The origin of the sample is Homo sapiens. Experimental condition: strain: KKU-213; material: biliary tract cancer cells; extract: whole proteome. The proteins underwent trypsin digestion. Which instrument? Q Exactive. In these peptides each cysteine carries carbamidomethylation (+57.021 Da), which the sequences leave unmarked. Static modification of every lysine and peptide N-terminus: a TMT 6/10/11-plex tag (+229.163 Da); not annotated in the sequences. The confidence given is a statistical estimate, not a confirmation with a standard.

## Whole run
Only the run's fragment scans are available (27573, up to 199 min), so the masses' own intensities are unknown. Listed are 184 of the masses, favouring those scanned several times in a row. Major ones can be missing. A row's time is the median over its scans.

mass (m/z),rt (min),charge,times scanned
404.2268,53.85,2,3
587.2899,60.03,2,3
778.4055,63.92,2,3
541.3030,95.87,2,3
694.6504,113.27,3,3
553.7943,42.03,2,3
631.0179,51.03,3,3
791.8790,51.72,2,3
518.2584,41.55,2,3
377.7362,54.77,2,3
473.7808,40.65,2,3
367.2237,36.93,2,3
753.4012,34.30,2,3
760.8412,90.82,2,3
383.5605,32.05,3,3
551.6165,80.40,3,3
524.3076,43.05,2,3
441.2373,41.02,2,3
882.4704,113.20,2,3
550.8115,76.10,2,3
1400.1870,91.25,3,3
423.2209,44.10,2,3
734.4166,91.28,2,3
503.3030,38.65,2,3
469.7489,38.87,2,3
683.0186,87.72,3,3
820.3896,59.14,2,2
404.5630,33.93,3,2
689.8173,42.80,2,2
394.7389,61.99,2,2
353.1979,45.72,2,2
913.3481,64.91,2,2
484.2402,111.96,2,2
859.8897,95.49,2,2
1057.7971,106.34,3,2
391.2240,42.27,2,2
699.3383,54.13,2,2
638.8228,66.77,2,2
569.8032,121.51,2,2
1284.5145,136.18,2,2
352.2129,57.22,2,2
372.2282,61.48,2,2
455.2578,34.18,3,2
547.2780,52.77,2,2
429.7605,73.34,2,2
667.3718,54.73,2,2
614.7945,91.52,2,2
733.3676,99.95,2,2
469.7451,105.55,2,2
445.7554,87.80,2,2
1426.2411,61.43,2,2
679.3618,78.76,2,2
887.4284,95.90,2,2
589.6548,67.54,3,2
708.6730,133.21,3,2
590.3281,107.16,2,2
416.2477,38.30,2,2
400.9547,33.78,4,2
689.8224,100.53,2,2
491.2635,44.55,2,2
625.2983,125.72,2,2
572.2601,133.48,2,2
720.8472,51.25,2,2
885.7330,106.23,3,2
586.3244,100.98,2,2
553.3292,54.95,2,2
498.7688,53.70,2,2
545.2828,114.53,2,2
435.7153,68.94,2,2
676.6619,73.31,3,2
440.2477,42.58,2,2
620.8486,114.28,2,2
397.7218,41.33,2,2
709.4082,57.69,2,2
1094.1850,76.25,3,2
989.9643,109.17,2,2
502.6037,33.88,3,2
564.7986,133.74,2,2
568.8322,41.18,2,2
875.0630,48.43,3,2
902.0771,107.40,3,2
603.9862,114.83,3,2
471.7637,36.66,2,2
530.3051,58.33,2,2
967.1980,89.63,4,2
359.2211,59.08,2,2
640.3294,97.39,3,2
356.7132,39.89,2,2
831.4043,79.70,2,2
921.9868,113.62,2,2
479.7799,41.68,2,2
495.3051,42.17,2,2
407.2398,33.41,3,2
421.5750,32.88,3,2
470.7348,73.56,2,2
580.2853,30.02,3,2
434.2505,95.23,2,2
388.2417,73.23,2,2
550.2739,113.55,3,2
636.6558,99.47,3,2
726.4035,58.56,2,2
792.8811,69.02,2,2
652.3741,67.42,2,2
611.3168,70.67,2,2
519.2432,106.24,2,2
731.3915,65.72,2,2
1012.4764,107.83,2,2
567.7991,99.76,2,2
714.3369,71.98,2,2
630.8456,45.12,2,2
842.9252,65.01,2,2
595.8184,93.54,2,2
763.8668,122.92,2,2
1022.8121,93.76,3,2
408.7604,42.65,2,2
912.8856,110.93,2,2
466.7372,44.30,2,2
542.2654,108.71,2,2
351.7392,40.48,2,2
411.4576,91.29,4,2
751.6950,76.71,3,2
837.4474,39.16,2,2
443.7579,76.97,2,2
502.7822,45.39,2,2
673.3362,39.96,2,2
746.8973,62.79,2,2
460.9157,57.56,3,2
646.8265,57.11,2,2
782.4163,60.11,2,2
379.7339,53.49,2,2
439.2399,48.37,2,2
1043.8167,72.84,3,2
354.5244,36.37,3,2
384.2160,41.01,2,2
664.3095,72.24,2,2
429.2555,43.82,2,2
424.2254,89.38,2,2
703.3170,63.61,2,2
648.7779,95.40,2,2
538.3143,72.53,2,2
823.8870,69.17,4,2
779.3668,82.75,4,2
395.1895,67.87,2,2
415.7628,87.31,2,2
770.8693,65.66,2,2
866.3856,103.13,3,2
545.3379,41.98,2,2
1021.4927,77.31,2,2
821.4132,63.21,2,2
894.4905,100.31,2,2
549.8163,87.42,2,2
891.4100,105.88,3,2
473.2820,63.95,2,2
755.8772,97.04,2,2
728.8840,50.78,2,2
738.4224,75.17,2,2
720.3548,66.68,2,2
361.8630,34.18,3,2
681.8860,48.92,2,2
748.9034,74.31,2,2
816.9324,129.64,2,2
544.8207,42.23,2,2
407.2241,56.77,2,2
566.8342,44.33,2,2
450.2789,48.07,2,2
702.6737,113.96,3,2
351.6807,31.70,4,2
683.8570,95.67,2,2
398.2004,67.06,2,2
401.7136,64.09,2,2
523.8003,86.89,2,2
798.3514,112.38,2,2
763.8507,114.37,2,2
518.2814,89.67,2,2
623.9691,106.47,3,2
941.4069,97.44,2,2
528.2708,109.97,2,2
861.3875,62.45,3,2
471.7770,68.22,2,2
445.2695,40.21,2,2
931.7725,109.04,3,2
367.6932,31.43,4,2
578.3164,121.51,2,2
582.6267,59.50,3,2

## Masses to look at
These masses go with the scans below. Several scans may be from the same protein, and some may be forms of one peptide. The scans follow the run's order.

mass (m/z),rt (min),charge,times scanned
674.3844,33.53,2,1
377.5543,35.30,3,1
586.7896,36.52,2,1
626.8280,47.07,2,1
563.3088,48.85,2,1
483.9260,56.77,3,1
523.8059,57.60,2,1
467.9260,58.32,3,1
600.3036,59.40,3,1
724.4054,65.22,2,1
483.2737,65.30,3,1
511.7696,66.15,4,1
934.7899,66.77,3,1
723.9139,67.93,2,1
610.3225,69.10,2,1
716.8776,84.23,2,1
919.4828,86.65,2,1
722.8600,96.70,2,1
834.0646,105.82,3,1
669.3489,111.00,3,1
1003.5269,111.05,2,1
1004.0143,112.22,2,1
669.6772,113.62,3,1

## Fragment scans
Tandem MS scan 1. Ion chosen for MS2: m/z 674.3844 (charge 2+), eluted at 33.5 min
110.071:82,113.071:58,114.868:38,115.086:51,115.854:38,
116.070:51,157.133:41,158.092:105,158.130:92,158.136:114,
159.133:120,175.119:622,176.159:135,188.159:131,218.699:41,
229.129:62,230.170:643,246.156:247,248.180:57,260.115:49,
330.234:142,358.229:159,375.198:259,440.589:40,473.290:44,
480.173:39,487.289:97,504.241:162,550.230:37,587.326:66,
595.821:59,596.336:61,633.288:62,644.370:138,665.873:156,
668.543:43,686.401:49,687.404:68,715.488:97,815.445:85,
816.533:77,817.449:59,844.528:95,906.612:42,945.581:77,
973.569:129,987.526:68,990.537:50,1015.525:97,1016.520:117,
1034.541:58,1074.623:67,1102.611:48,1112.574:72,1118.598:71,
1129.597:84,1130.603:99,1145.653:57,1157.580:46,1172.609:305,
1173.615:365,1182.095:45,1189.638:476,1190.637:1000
Fragment annotation: 175.119 -> y1 +R, 246.156 -> y2 +A, 375.198 -> y3 +E, 504.241 -> y4 +E, 633.288 -> y5 +E, 990.537 -> y6 +K, 358.229 -> b1 +Q, 715.488 -> b2 +K, 844.528 -> b3 +E, 973.569 -> b4 +E, 487.289 -> b4^2, 1102.611 -> b5 +E, 587.326 -> b6^2 +A, 158.092 -> y1-NH3, 229.129 -> y2-NH3, 330.234 -> a1, 816.533 -> a3, 945.581 -> a4, 1074.623 -> a5, 665.873 -> precursor-NH3^2, 230.170 -> tag ion
Call: QKEEEAR - 98%

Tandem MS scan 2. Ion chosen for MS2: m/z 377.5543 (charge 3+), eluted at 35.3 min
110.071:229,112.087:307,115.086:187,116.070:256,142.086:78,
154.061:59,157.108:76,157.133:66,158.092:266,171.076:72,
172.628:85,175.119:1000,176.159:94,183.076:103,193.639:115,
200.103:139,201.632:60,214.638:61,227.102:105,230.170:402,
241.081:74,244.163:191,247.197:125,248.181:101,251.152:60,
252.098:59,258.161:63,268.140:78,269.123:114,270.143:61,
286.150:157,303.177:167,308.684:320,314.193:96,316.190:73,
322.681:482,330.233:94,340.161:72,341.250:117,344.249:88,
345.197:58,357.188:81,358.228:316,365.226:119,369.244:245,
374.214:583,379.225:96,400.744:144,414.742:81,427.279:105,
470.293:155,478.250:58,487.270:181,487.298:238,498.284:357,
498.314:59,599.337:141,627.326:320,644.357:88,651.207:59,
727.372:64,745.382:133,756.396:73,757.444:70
Fragment annotation: 175.119 -> y1 +R, 303.177 -> y2 +Q, 374.214 -> y3 +A, 487.298 -> y4 +L, 745.382 -> y6 +EE, 193.639 -> b1^2 +R, 258.161 -> b2^2 +E, 644.357 -> b3 +E, 322.681 -> b3^2, 757.444 -> b4 +L, 379.225 -> b4^2, 414.742 -> b5^2 +A, 157.108 -> y1-H2O, 158.092 -> y1-NH3, 286.150 -> y2-NH3, 357.188 -> y3-NH3, 727.372 -> y6-H2O, 498.284 -> b2-NH3, 627.326 -> b3-NH3, 200.103 -> internal-AQ, 112.087 -> Imm-R-NH3, 230.170 -> tag ion
Call: REELAQR - 99%

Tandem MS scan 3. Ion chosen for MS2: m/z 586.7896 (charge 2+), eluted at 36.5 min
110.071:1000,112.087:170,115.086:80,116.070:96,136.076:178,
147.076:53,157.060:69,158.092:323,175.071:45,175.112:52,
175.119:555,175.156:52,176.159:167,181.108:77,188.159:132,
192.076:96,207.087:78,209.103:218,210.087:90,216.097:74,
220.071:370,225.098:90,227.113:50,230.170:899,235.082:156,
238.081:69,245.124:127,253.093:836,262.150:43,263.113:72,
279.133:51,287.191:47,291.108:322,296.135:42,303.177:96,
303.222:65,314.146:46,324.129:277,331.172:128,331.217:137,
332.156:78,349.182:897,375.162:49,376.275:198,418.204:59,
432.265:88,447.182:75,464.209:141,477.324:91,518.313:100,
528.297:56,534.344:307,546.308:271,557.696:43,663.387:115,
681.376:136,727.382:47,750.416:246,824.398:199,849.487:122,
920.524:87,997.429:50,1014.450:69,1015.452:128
Fragment annotation: 175.119 -> y1 +R, 262.150 -> y2 +S, 349.182 -> y3 +S, 464.209 -> y4 +N(deam), 331.217 -> b1 +T, 432.265 -> b2 +T, 546.308 -> b3 +N, 824.398 -> b5 +YN(deam), 158.092 -> y1-NH3, 245.124 -> y2-NH3, 331.172 -> y3-H2O, 332.156 -> y3-NH3, 447.182 -> y4-NH3, 528.297 -> b3-H2O, 303.222 -> a1, 518.313 -> a3, 112.087 -> Imm-R-NH3, 136.076 -> Imm-Y, 230.170 -> tag ion
Call: TTNYN(deam)SSR - 99%

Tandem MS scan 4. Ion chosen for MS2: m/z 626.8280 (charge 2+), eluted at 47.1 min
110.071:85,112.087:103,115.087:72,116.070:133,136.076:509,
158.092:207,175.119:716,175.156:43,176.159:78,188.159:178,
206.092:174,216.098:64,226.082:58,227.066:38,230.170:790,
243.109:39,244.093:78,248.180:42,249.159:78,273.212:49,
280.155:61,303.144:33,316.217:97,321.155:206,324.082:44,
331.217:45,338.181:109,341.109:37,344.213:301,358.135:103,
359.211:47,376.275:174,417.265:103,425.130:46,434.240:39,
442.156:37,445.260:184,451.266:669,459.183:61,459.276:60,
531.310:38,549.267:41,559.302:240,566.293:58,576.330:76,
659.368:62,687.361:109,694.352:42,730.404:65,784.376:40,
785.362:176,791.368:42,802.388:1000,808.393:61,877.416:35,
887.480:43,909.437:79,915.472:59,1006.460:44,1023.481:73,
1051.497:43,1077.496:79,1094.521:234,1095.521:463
Fragment annotation: 175.119 -> y1 +R, 338.181 -> y2 +Y, 451.266 -> y3 +I, 566.293 -> y4 +D, 694.352 -> y5 +Q, 808.393 -> y6 +N, 909.437 -> y7 +T, 344.213 -> b1 +N, 445.260 -> b2 +T, 559.302 -> b3 +N, 687.361 -> b4 +Q, 802.388 -> b5 +D, 915.472 -> b6 +I, 158.092 -> y1-NH3, 321.155 -> y2-NH3, 434.240 -> y3-NH3, 549.267 -> y4-NH3, 791.368 -> y6-NH3, 784.376 -> b5-H2O, 785.362 -> b5-NH3, 316.217 -> a1, 417.265 -> a2, 531.310 -> a3, 659.368 -> a4, 887.480 -> a6, 216.098 -> internal-TN, 243.109 -> internal-NQ, 244.093 -> internal-QD, 358.135 -> internal-NQD, 459.183 -> internal-TNQD, 112.087 -> Imm-R-NH3, 136.076 -> Imm-Y, 230.170 -> tag ion
Call: NTNQDIYR - 99%

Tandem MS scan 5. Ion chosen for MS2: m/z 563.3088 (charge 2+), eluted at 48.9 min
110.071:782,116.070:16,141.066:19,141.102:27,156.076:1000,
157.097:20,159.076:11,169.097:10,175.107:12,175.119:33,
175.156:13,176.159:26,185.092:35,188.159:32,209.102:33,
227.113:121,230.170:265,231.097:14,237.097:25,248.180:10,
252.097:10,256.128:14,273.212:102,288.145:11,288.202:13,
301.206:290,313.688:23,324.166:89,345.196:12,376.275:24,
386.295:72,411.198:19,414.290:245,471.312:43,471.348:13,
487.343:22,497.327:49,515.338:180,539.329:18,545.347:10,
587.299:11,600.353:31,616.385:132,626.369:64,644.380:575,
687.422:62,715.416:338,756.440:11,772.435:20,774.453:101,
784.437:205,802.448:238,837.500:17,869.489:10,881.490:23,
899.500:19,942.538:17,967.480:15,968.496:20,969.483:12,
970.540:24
Fragment annotation: 156.076 -> y1 +H, 227.113 -> y2 +A, 324.166 -> y3 +P, 411.198 -> y4 +S, 301.206 -> b1 +A, 414.290 -> b2 +I, 515.338 -> b3 +T, 644.380 -> b4 +E, 715.416 -> b5 +A, 802.448 -> b6 +S, 899.500 -> b7 +P, 970.540 -> b8 +A, 209.102 -> y2-H2O, 497.327 -> b3-H2O, 626.369 -> b4-H2O, 784.437 -> b6-H2O, 881.490 -> b7-H2O, 273.212 -> a1, 386.295 -> a2, 487.343 -> a3, 616.385 -> a4, 687.422 -> a5, 774.453 -> a6, 942.538 -> a8, 141.066 -> internal-AS-H2O, 141.102 -> internal-PA-CO, 157.097 -> internal-SP-CO, 159.076 -> internal-AS, 169.097 -> internal-PA, 185.092 -> internal-SP, 231.097 -> internal-TE, 256.128 -> internal-ASP, 110.071 -> Imm-H, 230.170 -> tag ion
Call: AITEASPAH - 99%

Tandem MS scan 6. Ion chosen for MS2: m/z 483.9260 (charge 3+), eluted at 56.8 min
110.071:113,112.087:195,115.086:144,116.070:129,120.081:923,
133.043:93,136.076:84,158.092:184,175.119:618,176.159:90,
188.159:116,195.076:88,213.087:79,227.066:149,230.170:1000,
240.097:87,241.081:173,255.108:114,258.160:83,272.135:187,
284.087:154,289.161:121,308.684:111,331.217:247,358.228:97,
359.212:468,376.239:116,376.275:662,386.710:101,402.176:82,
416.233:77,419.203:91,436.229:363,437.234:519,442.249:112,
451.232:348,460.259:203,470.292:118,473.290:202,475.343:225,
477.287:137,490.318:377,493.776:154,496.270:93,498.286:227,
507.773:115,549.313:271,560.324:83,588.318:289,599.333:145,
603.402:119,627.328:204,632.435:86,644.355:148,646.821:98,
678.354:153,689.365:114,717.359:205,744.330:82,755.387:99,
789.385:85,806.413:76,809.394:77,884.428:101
Fragment annotation: 175.119 -> y1 +R, 289.161 -> y2 +N, 436.229 -> y3 +F, 549.313 -> y4 +L, 678.354 -> y5 +E, 806.413 -> y6 +Q, 359.212 -> b1 +E, 258.160 -> b2^2 +R, 644.355 -> b3 +E, 386.710 -> b4^2 +Q, 451.232 -> b5^2 +E, 507.773 -> b6^2 +L, 158.092 -> y1-NH3, 272.135 -> y2-NH3, 419.203 -> y3-NH3, 789.385 -> y6-NH3, 498.286 -> b2-NH3, 627.328 -> b3-NH3, 755.387 -> b4-NH3, 884.428 -> b5-NH3, 331.217 -> a1, 112.087 -> Imm-R-NH3, 120.081 -> Imm-F, 230.170 -> tag ion
Call: EREQELFNR - 99%

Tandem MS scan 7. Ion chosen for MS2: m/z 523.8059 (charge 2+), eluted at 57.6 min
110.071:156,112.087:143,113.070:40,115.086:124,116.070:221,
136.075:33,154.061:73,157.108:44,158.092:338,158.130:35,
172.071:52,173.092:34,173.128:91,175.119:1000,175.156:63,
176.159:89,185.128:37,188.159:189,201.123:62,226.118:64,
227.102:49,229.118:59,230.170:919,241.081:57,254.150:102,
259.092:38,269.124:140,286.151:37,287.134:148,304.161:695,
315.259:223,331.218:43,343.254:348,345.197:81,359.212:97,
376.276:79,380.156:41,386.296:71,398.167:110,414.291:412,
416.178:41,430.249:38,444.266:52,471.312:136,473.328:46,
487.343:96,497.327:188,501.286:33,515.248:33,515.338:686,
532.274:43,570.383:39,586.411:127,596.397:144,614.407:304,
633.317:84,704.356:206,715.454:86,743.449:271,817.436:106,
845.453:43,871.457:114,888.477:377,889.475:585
Fragment annotation: 175.119 -> y1 +R, 304.161 -> y2 +E, 532.274 -> y4 +VE, 633.317 -> y5 +T, 704.356 -> y6 +A, 343.254 -> b1 +L, 414.291 -> b2 +A, 515.338 -> b3 +T, 614.407 -> b4 +V, 743.449 -> b5 +E, 157.108 -> y1-H2O, 158.092 -> y1-NH3, 286.151 -> y2-H2O, 287.134 -> y2-NH3, 416.178 -> y3-NH3, 515.248 -> y4-NH3, 497.327 -> b3-H2O, 596.397 -> b4-H2O, 315.259 -> a1, 386.296 -> a2, 487.343 -> a3, 586.411 -> a4, 715.454 -> a5, 173.092 -> internal-AT, 173.128 -> internal-TV-CO, 201.123 -> internal-TV, 229.118 -> internal-VE, 241.081 -> internal-EE-H2O, 259.092 -> internal-EE, 112.087 -> Imm-R-NH3, 230.170 -> tag ion
Call: LATVEER - 99%

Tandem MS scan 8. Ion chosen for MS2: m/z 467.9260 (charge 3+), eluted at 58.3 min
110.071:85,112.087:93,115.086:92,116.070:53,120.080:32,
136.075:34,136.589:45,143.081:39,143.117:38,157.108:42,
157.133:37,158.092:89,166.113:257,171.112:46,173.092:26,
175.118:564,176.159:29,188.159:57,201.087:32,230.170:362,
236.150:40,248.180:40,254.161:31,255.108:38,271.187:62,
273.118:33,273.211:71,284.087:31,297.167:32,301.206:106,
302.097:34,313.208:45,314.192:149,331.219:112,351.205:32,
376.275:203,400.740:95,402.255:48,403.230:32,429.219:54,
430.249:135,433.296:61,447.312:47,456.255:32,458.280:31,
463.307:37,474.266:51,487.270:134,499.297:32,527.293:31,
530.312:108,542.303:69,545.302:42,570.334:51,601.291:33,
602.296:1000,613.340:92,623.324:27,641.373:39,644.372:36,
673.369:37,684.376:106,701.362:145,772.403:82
Fragment annotation: 175.118 -> y1 +R, 331.219 -> y2 +R, 166.113 -> y2^2, 351.205 -> y6^2, 400.740 -> y7^2 +V, 301.206 -> b1 +A, 430.249 -> b2 +E, 487.270 -> b3 +G, 602.296 -> b4 +D, 701.362 -> b5 +V, 772.403 -> b6 +A, 157.108 -> y1-H2O, 158.092 -> y1-NH3, 313.208 -> y2-H2O, 314.192 -> y2-NH3, 429.219 -> y3-NH3, 542.303 -> y4-NH3, 613.340 -> y5-NH3, 684.376 -> y6-NH3, 273.211 -> a1, 402.255 -> a2, 673.369 -> a5, 115.086 -> internal-AA-CO, 143.081 -> internal-AA, 143.117 -> internal-VA-CO, 171.112 -> internal-VA, 284.087 -> internal-EGD-H2O, 302.097 -> internal-EGD, 456.255 -> internal-ALN(deam)R, 112.087 -> Imm-R-NH3, 230.170 -> tag ion
Call: AEGDVAALN(deam)RR - 99%

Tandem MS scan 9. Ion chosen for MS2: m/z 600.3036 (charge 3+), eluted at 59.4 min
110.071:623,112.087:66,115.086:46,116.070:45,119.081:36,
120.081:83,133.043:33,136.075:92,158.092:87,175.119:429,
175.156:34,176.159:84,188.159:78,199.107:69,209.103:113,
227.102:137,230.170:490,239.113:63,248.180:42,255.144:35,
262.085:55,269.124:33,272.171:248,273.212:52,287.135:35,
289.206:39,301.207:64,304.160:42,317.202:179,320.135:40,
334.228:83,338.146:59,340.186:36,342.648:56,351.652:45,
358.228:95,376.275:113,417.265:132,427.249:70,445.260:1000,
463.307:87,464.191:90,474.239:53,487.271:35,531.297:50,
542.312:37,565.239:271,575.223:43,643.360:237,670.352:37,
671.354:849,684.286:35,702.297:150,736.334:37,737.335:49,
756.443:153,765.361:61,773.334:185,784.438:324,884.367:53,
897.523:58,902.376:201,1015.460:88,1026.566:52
Fragment annotation: 175.119 -> y1 +R, 304.160 -> y2 +E, 464.191 -> y3 +C, 565.239 -> y4 +T, 702.297 -> y5 +H, 351.652 -> y5^2, 773.334 -> y6 +A, 902.376 -> y7 +E, 1015.460 -> y8 +I, 317.202 -> b1 +S, 445.260 -> b2 +Q, 542.312 -> b3 +P, 671.354 -> b4 +E, 784.438 -> b5 +L, 897.523 -> b6 +I, 1026.566 -> b7 +E, 158.092 -> y1-NH3, 287.135 -> y2-NH3, 684.286 -> y5-H2O, 342.648 -> y5-H2O^2, 884.367 -> y7-H2O, 427.249 -> b2-H2O, 289.206 -> a1, 417.265 -> a2, 643.360 -> a4, 756.443 -> a5, 199.107 -> internal-PE-CO, 209.103 -> internal-AH, 227.102 -> internal-PE, 239.113 -> internal-HT, 262.085 -> internal-TC, 320.135 -> internal-EAH-H2O, 338.146 -> internal-EAH, 340.186 -> internal-PEL, 110.071 -> Imm-H, 112.087 -> Imm-R-NH3, 133.043 -> Imm-C(cam), 230.170 -> tag ion
Call: SQPELIEAHTCER - 99%

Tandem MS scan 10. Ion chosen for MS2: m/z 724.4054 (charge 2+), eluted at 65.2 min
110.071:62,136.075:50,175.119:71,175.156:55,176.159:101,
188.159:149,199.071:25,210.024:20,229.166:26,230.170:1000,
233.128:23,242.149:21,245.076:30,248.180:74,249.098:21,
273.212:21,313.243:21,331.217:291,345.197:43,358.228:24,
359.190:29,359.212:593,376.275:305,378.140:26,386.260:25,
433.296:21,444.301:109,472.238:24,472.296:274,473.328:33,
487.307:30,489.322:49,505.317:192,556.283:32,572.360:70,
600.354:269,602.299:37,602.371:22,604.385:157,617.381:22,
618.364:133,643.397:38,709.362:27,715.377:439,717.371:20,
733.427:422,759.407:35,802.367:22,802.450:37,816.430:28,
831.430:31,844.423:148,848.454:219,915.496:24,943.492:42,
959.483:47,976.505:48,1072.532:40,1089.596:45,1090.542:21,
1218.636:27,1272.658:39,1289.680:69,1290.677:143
Fragment annotation: 376.275 -> y1 +K, 505.317 -> y2 +E, 604.385 -> y3 +V, 733.427 -> y4 +E, 848.454 -> y5 +N(deam), 976.505 -> y6 +Q, 1089.596 -> y7 +L, 359.212 -> b1 +E, 472.296 -> b2 +L, 600.354 -> b3 +Q, 715.377 -> b4 +N(deam), 844.423 -> b5 +E, 943.492 -> b6 +V, 1072.532 -> b7 +E, 487.307 -> y2-H2O, 831.430 -> y5-NH3, 959.483 -> y6-NH3, 331.217 -> a1, 444.301 -> a2, 572.360 -> a3, 816.430 -> a5, 915.496 -> a6, 242.149 -> internal-LQ, 245.076 -> internal-N(deam)E, 230.170 -> tag ion
Call: ELQN(deam)EVEK - 99%

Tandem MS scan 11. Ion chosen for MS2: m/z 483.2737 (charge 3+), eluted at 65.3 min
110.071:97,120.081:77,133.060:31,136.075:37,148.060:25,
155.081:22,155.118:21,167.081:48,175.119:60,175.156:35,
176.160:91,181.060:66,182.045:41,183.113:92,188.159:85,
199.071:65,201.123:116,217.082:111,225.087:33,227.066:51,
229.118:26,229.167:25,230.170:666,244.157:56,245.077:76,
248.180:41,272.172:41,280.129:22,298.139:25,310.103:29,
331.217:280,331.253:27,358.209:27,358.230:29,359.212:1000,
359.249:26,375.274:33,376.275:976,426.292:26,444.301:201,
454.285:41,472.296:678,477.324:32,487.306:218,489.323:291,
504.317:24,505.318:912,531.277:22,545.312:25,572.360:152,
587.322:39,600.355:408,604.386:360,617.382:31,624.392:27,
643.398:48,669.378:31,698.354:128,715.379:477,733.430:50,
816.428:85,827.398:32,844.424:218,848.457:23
Same neutral mass as scan 10, in a different charge state and at about the same time. Recurring here: scan 10's b3, b4, b5, y1, y2, y3, y4 and y5.
Fragment annotation: 376.275 -> y1 +K, 505.318 -> y2 +E, 604.386 -> y3 +V, 733.430 -> y4 +E, 848.457 -> y5 +N(deam), 359.212 -> b1 +E, 472.296 -> b2 +L, 600.355 -> b3 +Q, 715.379 -> b4 +N(deam), 844.424 -> b5 +E, 359.249 -> y1-NH3, 487.306 -> y2-H2O, 244.157 -> y2-H2O^2, 358.209 -> y4-H2O^2, 454.285 -> b2-H2O, 698.354 -> b4-NH3, 827.398 -> b5-NH3, 331.217 -> a1, 444.301 -> a2, 572.360 -> a3, 816.428 -> a5, 201.123 -> internal-EV-CO, 217.082 -> internal-N(deam)E-CO, 227.066 -> internal-N(deam)E-H2O, 229.118 -> internal-EV, 245.077 -> internal-N(deam)E, 230.170 -> tag ion
Call: ELQN(deam)EVEK - 99%

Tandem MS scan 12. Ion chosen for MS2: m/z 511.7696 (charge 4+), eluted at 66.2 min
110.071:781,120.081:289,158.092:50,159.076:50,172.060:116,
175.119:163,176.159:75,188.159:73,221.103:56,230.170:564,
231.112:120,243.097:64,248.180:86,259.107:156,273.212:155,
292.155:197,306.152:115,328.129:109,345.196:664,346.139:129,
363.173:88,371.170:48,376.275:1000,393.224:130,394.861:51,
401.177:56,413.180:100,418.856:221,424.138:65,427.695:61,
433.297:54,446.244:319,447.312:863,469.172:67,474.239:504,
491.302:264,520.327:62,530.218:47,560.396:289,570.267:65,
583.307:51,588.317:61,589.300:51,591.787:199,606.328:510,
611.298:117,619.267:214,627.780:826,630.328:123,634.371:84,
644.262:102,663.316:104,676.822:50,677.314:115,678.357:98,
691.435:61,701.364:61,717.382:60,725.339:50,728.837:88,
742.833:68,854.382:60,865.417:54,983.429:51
Fragment annotation: 376.275 -> y1 +K, 447.312 -> y2 +A, 560.396 -> y3 +L, 691.435 -> y4 +M, 717.382 -> y10^2, 345.196 -> b1 +D, 474.239 -> b2 +E, 611.298 -> b3 +H, 306.152 -> b3^2, 725.339 -> b4 +N, 363.173 -> b4^2, 854.382 -> b5 +E, 427.695 -> b5^2, 983.429 -> b6 +E, 570.267 -> b7^2 +R, 627.780 -> b8^2 +D, 418.856 -> b8^3, 677.314 -> b9^2 +V, 742.833 -> b10^2 +M, 619.267 -> b8-NH3^2, 446.244 -> a2, 583.307 -> a3, 401.177 -> internal-ERD, 530.218 -> internal-EERD, 110.071 -> Imm-H, 230.170 -> tag ion
Call: DEHNEERDVMLAK - 99%

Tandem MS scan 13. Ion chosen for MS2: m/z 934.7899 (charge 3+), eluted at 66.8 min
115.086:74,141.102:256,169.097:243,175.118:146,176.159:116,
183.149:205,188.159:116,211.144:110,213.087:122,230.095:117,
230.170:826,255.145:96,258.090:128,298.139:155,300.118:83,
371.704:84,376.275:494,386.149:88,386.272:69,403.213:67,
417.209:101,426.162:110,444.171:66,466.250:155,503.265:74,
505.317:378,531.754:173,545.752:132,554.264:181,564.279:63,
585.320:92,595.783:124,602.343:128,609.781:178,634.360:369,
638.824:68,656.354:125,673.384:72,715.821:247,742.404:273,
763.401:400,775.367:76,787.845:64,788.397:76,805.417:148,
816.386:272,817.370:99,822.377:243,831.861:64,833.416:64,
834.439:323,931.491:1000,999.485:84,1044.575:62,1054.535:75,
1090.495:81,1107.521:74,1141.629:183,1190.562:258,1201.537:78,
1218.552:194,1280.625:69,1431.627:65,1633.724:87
Fragment annotation: 376.275 -> y1 +K, 505.317 -> y2 +E, 634.360 -> y3 +E, 763.401 -> y4 +E, 834.439 -> y5 +A, 931.491 -> y6 +P, 466.250 -> y6^2, 1044.575 -> y7 +L, 1141.629 -> y8 +P, 386.272 -> b1 +R, 602.343 -> b3 +SE, 673.384 -> b4 +A, 833.416 -> b5 +C, 417.209 -> b5^2, 1090.495 -> b7 +PC, 545.752 -> b7^2, 1218.552 -> b8 +Q, 609.781 -> b8^2, 715.821 -> b10^2 +PD, 787.845 -> b12^2 +SG, 585.320 -> b3-NH3, 656.354 -> b4-NH3, 816.386 -> b5-NH3, 1201.537 -> b8-NH3, 805.417 -> a5, 1190.562 -> a8, 141.102 -> internal-PA-CO, 169.097 -> internal-PA, 183.149 -> internal-PL-CO, 211.144 -> internal-PL, 213.087 -> internal-PD, 230.095 -> internal-CP-CO, 258.090 -> internal-CP, 298.139 -> internal-PAE, 300.118 -> internal-PDS, 386.149 -> internal-PCQ, 444.171 -> internal-PDSGS, 230.170 -> tag ion
Call: RSEACPCQPDSGSPLPAEEEK - 99%

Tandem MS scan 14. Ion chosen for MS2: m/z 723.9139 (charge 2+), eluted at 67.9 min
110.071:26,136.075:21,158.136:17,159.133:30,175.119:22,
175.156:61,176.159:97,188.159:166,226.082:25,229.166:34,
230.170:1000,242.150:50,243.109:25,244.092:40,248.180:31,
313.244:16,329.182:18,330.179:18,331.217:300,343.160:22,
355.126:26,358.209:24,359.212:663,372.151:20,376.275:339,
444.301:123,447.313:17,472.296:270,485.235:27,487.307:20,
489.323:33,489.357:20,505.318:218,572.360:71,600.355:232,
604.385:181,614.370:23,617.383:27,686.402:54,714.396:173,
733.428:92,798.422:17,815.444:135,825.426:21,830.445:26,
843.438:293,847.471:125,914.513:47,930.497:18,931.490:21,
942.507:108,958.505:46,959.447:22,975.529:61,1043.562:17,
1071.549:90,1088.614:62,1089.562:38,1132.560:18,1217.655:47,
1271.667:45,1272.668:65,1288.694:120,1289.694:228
Relative to scan 10, this peptide measures about 0.98 Da lighter. Recurring here: that scan's b1, b2, b3, y1, y2, y3 and y4. Shifted by that mass: scan 10's b4 to 714.396, b5 to 843.438, b6 to 942.507, b7 to 1071.549, y5 to 847.471.
Fragment annotation: 376.275 -> y1 +K, 505.318 -> y2 +E, 604.385 -> y3 +V, 733.428 -> y4 +E, 847.471 -> y5 +N, 975.529 -> y6 +Q, 1088.614 -> y7 +L, 359.212 -> b1 +E, 472.296 -> b2 +L, 600.355 -> b3 +Q, 714.396 -> b4 +N, 843.438 -> b5 +E, 942.507 -> b6 +V, 1071.549 -> b7 +E, 487.307 -> y2-H2O, 358.209 -> y4-H2O^2, 830.445 -> y5-NH3, 958.505 -> y6-NH3, 825.426 -> b5-H2O, 331.217 -> a1, 444.301 -> a2, 572.360 -> a3, 686.402 -> a4, 815.444 -> a5, 914.513 -> a6, 1043.562 -> a7, 226.082 -> internal-NE-H2O, 242.150 -> internal-LQ, 243.109 -> internal-QN, 244.092 -> internal-NE, 343.160 -> internal-NEV, 372.151 -> internal-QNE, 485.235 -> internal-LQNE, 230.170 -> tag ion
Call: ELQNEVEK - 99%

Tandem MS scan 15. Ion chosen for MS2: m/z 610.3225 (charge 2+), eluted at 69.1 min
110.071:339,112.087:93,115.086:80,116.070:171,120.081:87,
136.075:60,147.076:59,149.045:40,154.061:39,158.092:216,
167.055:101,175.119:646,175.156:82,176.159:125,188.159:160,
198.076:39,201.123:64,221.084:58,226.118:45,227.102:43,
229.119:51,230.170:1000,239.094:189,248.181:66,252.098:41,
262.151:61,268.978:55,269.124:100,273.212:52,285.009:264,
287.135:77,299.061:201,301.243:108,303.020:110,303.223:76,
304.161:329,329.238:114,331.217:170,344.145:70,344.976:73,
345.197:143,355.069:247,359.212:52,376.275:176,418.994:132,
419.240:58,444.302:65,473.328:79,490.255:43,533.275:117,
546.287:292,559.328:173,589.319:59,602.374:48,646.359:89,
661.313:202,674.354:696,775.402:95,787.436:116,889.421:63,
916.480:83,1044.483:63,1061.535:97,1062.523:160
Fragment annotation: 175.119 -> y1 +R, 304.161 -> y2 +E, 546.287 -> y4 +LE, 661.313 -> y5 +D, 889.421 -> y7 +ID, 331.217 -> b1 +T, 444.302 -> b2 +I, 559.328 -> b3 +D, 674.354 -> b4 +D, 787.436 -> b5 +L, 916.480 -> b6 +E, 158.092 -> y1-NH3, 287.135 -> y2-NH3, 303.223 -> a1, 646.359 -> a4, 344.145 -> internal-IDD, 112.087 -> Imm-R-NH3, 230.170 -> tag ion
Call: TIDDLEER - 90% / TLDDLEER - 5%
The I/L forms fit the peaks equally well.

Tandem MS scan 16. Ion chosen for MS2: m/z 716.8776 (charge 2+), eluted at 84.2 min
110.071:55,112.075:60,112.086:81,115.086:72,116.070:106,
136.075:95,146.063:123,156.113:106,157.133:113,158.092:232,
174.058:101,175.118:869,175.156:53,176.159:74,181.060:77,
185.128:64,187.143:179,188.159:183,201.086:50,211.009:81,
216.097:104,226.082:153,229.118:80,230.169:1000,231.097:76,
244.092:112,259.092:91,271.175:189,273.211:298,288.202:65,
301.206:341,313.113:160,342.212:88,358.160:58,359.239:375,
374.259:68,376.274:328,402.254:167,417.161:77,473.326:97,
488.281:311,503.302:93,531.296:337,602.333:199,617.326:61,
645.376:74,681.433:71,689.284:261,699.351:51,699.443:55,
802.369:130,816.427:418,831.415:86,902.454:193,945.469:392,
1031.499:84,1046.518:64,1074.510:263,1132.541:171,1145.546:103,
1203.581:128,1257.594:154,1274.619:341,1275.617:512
Fragment annotation: 175.118 -> y1 +R, 288.202 -> y2 +L, 359.239 -> y3 +A, 488.281 -> y4 +E, 617.326 -> y5 +E, 831.415 -> y7 +DV, 902.454 -> y8 +A, 1031.499 -> y9 +E, 1132.541 -> y10 +T, 301.206 -> b1 +A, 402.254 -> b2 +T, 531.296 -> b3 +E, 602.333 -> b4 +A, 816.427 -> b6 +DV, 945.469 -> b7 +E, 1074.510 -> b8 +E, 1145.546 -> b9 +A, 158.092 -> y1-NH3, 271.175 -> y2-NH3, 342.212 -> y3-NH3, 699.351 -> b5-H2O, 273.211 -> a1, 374.259 -> a2, 503.302 -> a3, 1046.518 -> a8, 157.133 -> internal-AL-CO, 185.128 -> internal-AL, 201.086 -> internal-EA, 229.118 -> internal-VE, 231.097 -> internal-TE, 259.092 -> internal-EE, 358.160 -> internal-VEE, 417.161 -> internal-TEAD, 112.086 -> Imm-R-NH3, 230.169 -> tag ion
Call: ATEADVEEALR - 99%

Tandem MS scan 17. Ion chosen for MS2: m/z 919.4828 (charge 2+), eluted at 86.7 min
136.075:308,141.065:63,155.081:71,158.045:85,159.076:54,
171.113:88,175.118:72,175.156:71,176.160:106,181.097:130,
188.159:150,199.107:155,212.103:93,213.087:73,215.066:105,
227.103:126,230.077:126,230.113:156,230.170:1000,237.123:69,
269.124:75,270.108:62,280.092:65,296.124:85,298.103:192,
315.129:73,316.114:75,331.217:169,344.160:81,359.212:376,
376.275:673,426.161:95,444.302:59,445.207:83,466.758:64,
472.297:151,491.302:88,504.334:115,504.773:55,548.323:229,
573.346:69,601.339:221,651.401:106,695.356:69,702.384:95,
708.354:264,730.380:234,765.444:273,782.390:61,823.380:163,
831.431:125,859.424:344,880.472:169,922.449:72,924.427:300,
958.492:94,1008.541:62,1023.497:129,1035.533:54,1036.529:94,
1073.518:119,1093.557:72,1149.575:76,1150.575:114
Fragment annotation: 376.275 -> y1 +K, 504.334 -> y2 +Q, 651.401 -> y3 +F, 765.444 -> y4 +N, 880.472 -> y5 +N(deam), 359.212 -> b1 +E, 472.297 -> b2 +L, 601.339 -> b3 +E, 730.380 -> b4 +E, 859.424 -> b5 +E, 958.492 -> b6 +V, 1073.518 -> b7 +N(deam), 331.217 -> a1, 444.302 -> a2, 573.346 -> a3, 702.384 -> a4, 831.431 -> a5, 230.170 -> tag ion
Call: ELEEEVN(deam)NFQK - 99%

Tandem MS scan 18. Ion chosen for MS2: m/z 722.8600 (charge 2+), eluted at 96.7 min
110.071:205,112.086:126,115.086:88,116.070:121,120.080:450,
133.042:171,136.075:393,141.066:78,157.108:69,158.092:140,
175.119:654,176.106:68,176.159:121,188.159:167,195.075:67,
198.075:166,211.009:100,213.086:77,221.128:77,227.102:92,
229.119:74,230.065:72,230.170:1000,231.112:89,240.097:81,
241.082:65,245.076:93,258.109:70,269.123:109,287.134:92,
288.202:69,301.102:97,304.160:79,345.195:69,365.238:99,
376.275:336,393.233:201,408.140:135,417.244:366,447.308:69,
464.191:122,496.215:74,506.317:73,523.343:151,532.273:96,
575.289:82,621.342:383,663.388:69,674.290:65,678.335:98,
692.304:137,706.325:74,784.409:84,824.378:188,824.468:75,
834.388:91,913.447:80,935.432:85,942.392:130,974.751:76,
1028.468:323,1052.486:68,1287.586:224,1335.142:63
Fragment annotation: 175.119 -> y1 +R, 304.160 -> y2 +E, 417.244 -> y3 +L, 532.273 -> y4 +D, 824.378 -> y6 +YE, 1052.486 -> y8 +LD, 393.233 -> b1 +Y, 506.317 -> b2 +L, 621.342 -> b3 +D, 784.409 -> b4 +Y, 913.447 -> b5 +E, 1028.468 -> b6 +D, 157.108 -> y1-H2O, 158.092 -> y1-NH3, 287.134 -> y2-NH3, 365.238 -> a1, 408.140 -> internal-DYE, 112.086 -> Imm-R-NH3, 136.075 -> Imm-Y, 230.170 -> tag ion
Call: YLDYEDLER - 99%

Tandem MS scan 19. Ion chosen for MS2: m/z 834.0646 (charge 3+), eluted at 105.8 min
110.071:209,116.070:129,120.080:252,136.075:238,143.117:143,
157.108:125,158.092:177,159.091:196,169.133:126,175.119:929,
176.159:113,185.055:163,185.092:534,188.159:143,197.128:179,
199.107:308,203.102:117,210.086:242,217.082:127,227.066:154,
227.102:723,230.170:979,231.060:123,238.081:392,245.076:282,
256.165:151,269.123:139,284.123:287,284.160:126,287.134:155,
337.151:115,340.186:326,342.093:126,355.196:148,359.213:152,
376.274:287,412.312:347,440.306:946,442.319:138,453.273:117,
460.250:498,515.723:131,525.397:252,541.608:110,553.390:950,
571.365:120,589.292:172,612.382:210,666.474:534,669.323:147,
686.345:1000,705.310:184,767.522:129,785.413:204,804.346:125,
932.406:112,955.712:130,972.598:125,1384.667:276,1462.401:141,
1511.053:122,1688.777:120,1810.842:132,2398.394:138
Fragment annotation: 175.119 -> y1 +R, 460.250 -> y4 +GVE, 589.292 -> y5 +E, 686.345 -> y6 +P, 785.413 -> y7 +V, 440.306 -> b2 +PL, 553.390 -> b3 +I, 666.474 -> b4 +L, 767.522 -> b5 +T, 157.108 -> y1-H2O, 158.092 -> y1-NH3, 287.134 -> y2-NH3, 669.323 -> y6-NH3, 412.312 -> a2, 525.397 -> a3, 284.123 -> internal-PEG, 230.170 -> tag ion
Call: PLILTEDDDEDDDVPEGVER - 90%

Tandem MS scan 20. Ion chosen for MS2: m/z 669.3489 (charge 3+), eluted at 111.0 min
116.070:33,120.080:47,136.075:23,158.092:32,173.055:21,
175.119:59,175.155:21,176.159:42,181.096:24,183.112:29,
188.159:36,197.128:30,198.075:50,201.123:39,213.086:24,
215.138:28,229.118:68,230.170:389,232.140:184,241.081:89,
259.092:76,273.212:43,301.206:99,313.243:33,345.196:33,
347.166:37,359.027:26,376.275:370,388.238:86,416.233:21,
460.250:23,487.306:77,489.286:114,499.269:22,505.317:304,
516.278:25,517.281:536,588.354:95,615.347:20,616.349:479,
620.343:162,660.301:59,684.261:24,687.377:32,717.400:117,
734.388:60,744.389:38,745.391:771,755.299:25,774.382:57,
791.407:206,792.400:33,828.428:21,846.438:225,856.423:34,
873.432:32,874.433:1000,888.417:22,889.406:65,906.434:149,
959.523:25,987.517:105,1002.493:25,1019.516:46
Fragment annotation: 376.275 -> y1 +K, 505.317 -> y2 +E, 620.343 -> y3 +D, 734.388 -> y4 +N, 791.407 -> y5 +G, 906.434 -> y6 +D, 1019.516 -> y7 +L, 301.206 -> b1 +A, 388.238 -> b2 +S, 517.281 -> b3 +E, 616.349 -> b4 +V, 745.391 -> b5 +E, 874.433 -> b6 +E, 987.517 -> b7 +I, 487.306 -> y2-H2O, 774.382 -> y5-NH3, 888.417 -> y6-H2O, 889.406 -> y6-NH3, 1002.493 -> y7-NH3, 499.269 -> b3-H2O, 856.423 -> b6-H2O, 273.212 -> a1, 489.286 -> a3, 588.354 -> a4, 717.400 -> a5, 846.438 -> a6, 959.523 -> a7, 173.055 -> internal-DG, 201.123 -> internal-EV-CO, 229.118 -> internal-EV, 241.081 -> internal-EE-H2O, 259.092 -> internal-EE, 230.170 -> tag ion
Call: ASEVEEILDGNDEK - 99%

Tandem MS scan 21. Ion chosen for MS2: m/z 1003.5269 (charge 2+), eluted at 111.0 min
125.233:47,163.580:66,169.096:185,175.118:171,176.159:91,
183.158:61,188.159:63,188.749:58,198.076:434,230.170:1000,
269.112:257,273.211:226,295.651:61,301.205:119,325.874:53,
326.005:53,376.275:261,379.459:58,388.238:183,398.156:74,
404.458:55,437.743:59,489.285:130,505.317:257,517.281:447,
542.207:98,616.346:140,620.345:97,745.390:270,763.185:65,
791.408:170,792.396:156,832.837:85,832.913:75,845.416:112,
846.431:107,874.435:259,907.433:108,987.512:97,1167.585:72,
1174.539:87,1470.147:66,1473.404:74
Same neutral mass as scan 20, in a different charge state and at about the same time. Shared peaks include that scan's b4, b5, b6, b7, y1, y2, y3 and y5.
Fragment annotation: 376.275 -> y1 +K, 505.317 -> y2 +E, 620.345 -> y3 +D, 791.408 -> y5 +GN, 301.205 -> b1 +A, 388.238 -> b2 +S, 517.281 -> b3 +E, 616.346 -> b4 +V, 745.390 -> b5 +E, 874.435 -> b6 +E, 987.512 -> b7 +I, 273.211 -> a1, 489.285 -> a3, 230.170 -> tag ion
Call: ASEVEEILDGNDEK - 90%

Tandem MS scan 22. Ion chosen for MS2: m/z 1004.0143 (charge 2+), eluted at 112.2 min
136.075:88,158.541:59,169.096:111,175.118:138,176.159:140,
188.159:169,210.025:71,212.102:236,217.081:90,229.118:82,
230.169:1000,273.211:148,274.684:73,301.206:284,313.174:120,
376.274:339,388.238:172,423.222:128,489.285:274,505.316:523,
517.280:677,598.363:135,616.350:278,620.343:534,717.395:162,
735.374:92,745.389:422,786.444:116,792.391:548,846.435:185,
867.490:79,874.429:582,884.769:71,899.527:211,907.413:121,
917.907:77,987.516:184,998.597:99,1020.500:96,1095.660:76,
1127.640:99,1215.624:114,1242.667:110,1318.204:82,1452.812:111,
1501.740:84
Compared with scan 21, this peptide measures about 0.97 Da heavier. Recurring here: scan 21's b3, b4, b5, b6, b7, y1, y2 and y3. Shifted by that mass: that scan's y5 to 792.391.
Fragment annotation: 376.274 -> y1 +K, 505.316 -> y2 +E, 620.343 -> y3 +D, 735.374 -> y4 +N(deam), 792.391 -> y5 +G, 907.413 -> y6 +D, 1020.500 -> y7 +L, 301.206 -> b1 +A, 388.238 -> b2 +S, 517.280 -> b3 +E, 616.350 -> b4 +V, 745.389 -> b5 +E, 874.429 -> b6 +E, 987.516 -> b7 +I, 1215.624 -> b9 +LD, 273.211 -> a1, 489.285 -> a3, 717.395 -> a5, 846.435 -> a6, 217.081 -> internal-SE, 229.118 -> internal-EV, 230.169 -> tag ion
Call: ASEVEEILDGN(deam)DEK - 99%

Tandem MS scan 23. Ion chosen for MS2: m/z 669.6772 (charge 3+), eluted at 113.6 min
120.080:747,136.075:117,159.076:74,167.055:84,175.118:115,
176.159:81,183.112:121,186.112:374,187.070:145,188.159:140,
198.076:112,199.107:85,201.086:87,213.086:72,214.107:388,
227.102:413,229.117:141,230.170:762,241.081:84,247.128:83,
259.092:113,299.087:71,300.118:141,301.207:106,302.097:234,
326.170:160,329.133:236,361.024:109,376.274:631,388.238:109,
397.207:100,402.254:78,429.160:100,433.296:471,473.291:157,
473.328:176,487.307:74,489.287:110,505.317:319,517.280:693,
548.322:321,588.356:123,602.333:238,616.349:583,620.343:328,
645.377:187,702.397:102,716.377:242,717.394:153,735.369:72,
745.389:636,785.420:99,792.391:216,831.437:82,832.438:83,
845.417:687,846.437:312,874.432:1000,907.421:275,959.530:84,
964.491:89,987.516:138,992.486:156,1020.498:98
Same neutral mass as scan 22, at another charge. The peaks in common include scan 22's b7, y1, y2, y3, y4, y5, y6 and y7.
Fragment annotation: 376.274 -> y1 +K, 505.317 -> y2 +E, 620.343 -> y3 +D, 735.369 -> y4 +N(deam), 792.391 -> y5 +G, 907.421 -> y6 +D, 1020.498 -> y7 +L, 301.207 -> b1 +A, 388.238 -> b2 +S, 517.280 -> b3 +E, 616.349 -> b4 +V, 745.389 -> b5 +E, 874.432 -> b6 +E, 987.516 -> b7 +I, 487.307 -> y2-H2O, 602.333 -> y3-H2O, 489.287 -> a3, 588.356 -> a4, 717.394 -> a5, 846.437 -> a6, 230.170 -> tag ion
Call: ASEVEEILDGN(deam)DEK - 99%

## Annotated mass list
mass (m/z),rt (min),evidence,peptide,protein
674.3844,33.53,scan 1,QKEEEAR,MAP7 (or a close relative)
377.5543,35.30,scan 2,REELAQR,MAP7 (or a close relative)
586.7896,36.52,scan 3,TTNYN(deam)SSR,PABPN1 (or a close relative)
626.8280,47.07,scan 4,NTNQDIYR,PPIL4
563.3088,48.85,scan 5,AITEASPAH,PTGES2
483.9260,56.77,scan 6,EREQELFNR,RTF1
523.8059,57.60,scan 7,LATVEER,SMARCB1
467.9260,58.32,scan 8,AEGDVAALN(deam)RR,TPM4
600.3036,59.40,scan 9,SQPELIEAHTCER,TBCD
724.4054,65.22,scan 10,ELQN(deam)EVEK,PABPN1 (or a close relative)
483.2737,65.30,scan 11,ELQN(deam)EVEK,PABPN1 (or a close relative)
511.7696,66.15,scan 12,DEHNEERDVMLAK,MCM5
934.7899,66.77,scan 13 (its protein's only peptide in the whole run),RSEACPCQPDSGSPLPAEEEK,SCRIB (rests on one peptide)
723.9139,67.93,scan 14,ELQNEVEK,PABPN1 (or a close relative)
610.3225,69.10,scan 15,TIDDLEER,a variant or close relative of TPM4
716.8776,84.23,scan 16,ATEADVEEALR,MCM5
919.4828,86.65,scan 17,ELEEEVN(deam)NFQK,SEPTIN11
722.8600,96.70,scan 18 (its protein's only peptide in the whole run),YLDYEDLER,KDM4C (rests on one peptide)
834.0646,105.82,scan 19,PLILTEDDDEDDDVPEGVER,TBCD
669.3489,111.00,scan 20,ASEVEEILDGNDEK,SMARCB1
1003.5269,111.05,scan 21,ASEVEEILDGNDEK,SMARCB1
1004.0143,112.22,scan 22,ASEVEEILDGN(deam)DEK,SMARCB1
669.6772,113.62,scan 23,ASEVEEILDGN(deam)DEK,SMARCB1

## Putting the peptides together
- Scans 1 and 2: 2 peptides of Ensconsin (MAP7, Q14244). These scans cover residues 512-518 and 567-573 of its 749 residues. Each could also come from a close relative.
- Scans 3, 10, 11 and 14: 2 peptides of Polyadenylate-binding protein 2 (PABPN1, Q86U42). These scans cover residues 138-145 and 270-277 of its 306 residues. Each could also come from a close relative.
- Scans 7, 20, 21, 22 and 23: 2 peptides of SWI/SNF-related matrix-associated actin-dependent regulator of chromatin subfamily B member 1 (SMARCB1, Q12824). These scans cover residues 54-60 and 93-106 of its 385 residues.
- Scans 8 and 15: 2 peptides of Tropomyosin alpha-4 chain (TPM4, P67936) or of its close relatives.
- Scans 9 and 19: 2 peptides of Tubulin-specific chaperone D (TBCD, Q9BTW9). These scans cover residues 341-360 and 889-901 of its 1192 residues.
- Scans 12 and 16: 2 peptides of DNA replication licensing factor MCM5 (MCM5, P33992). These scans cover residues 522-534 and 632-642 of its 734 residues.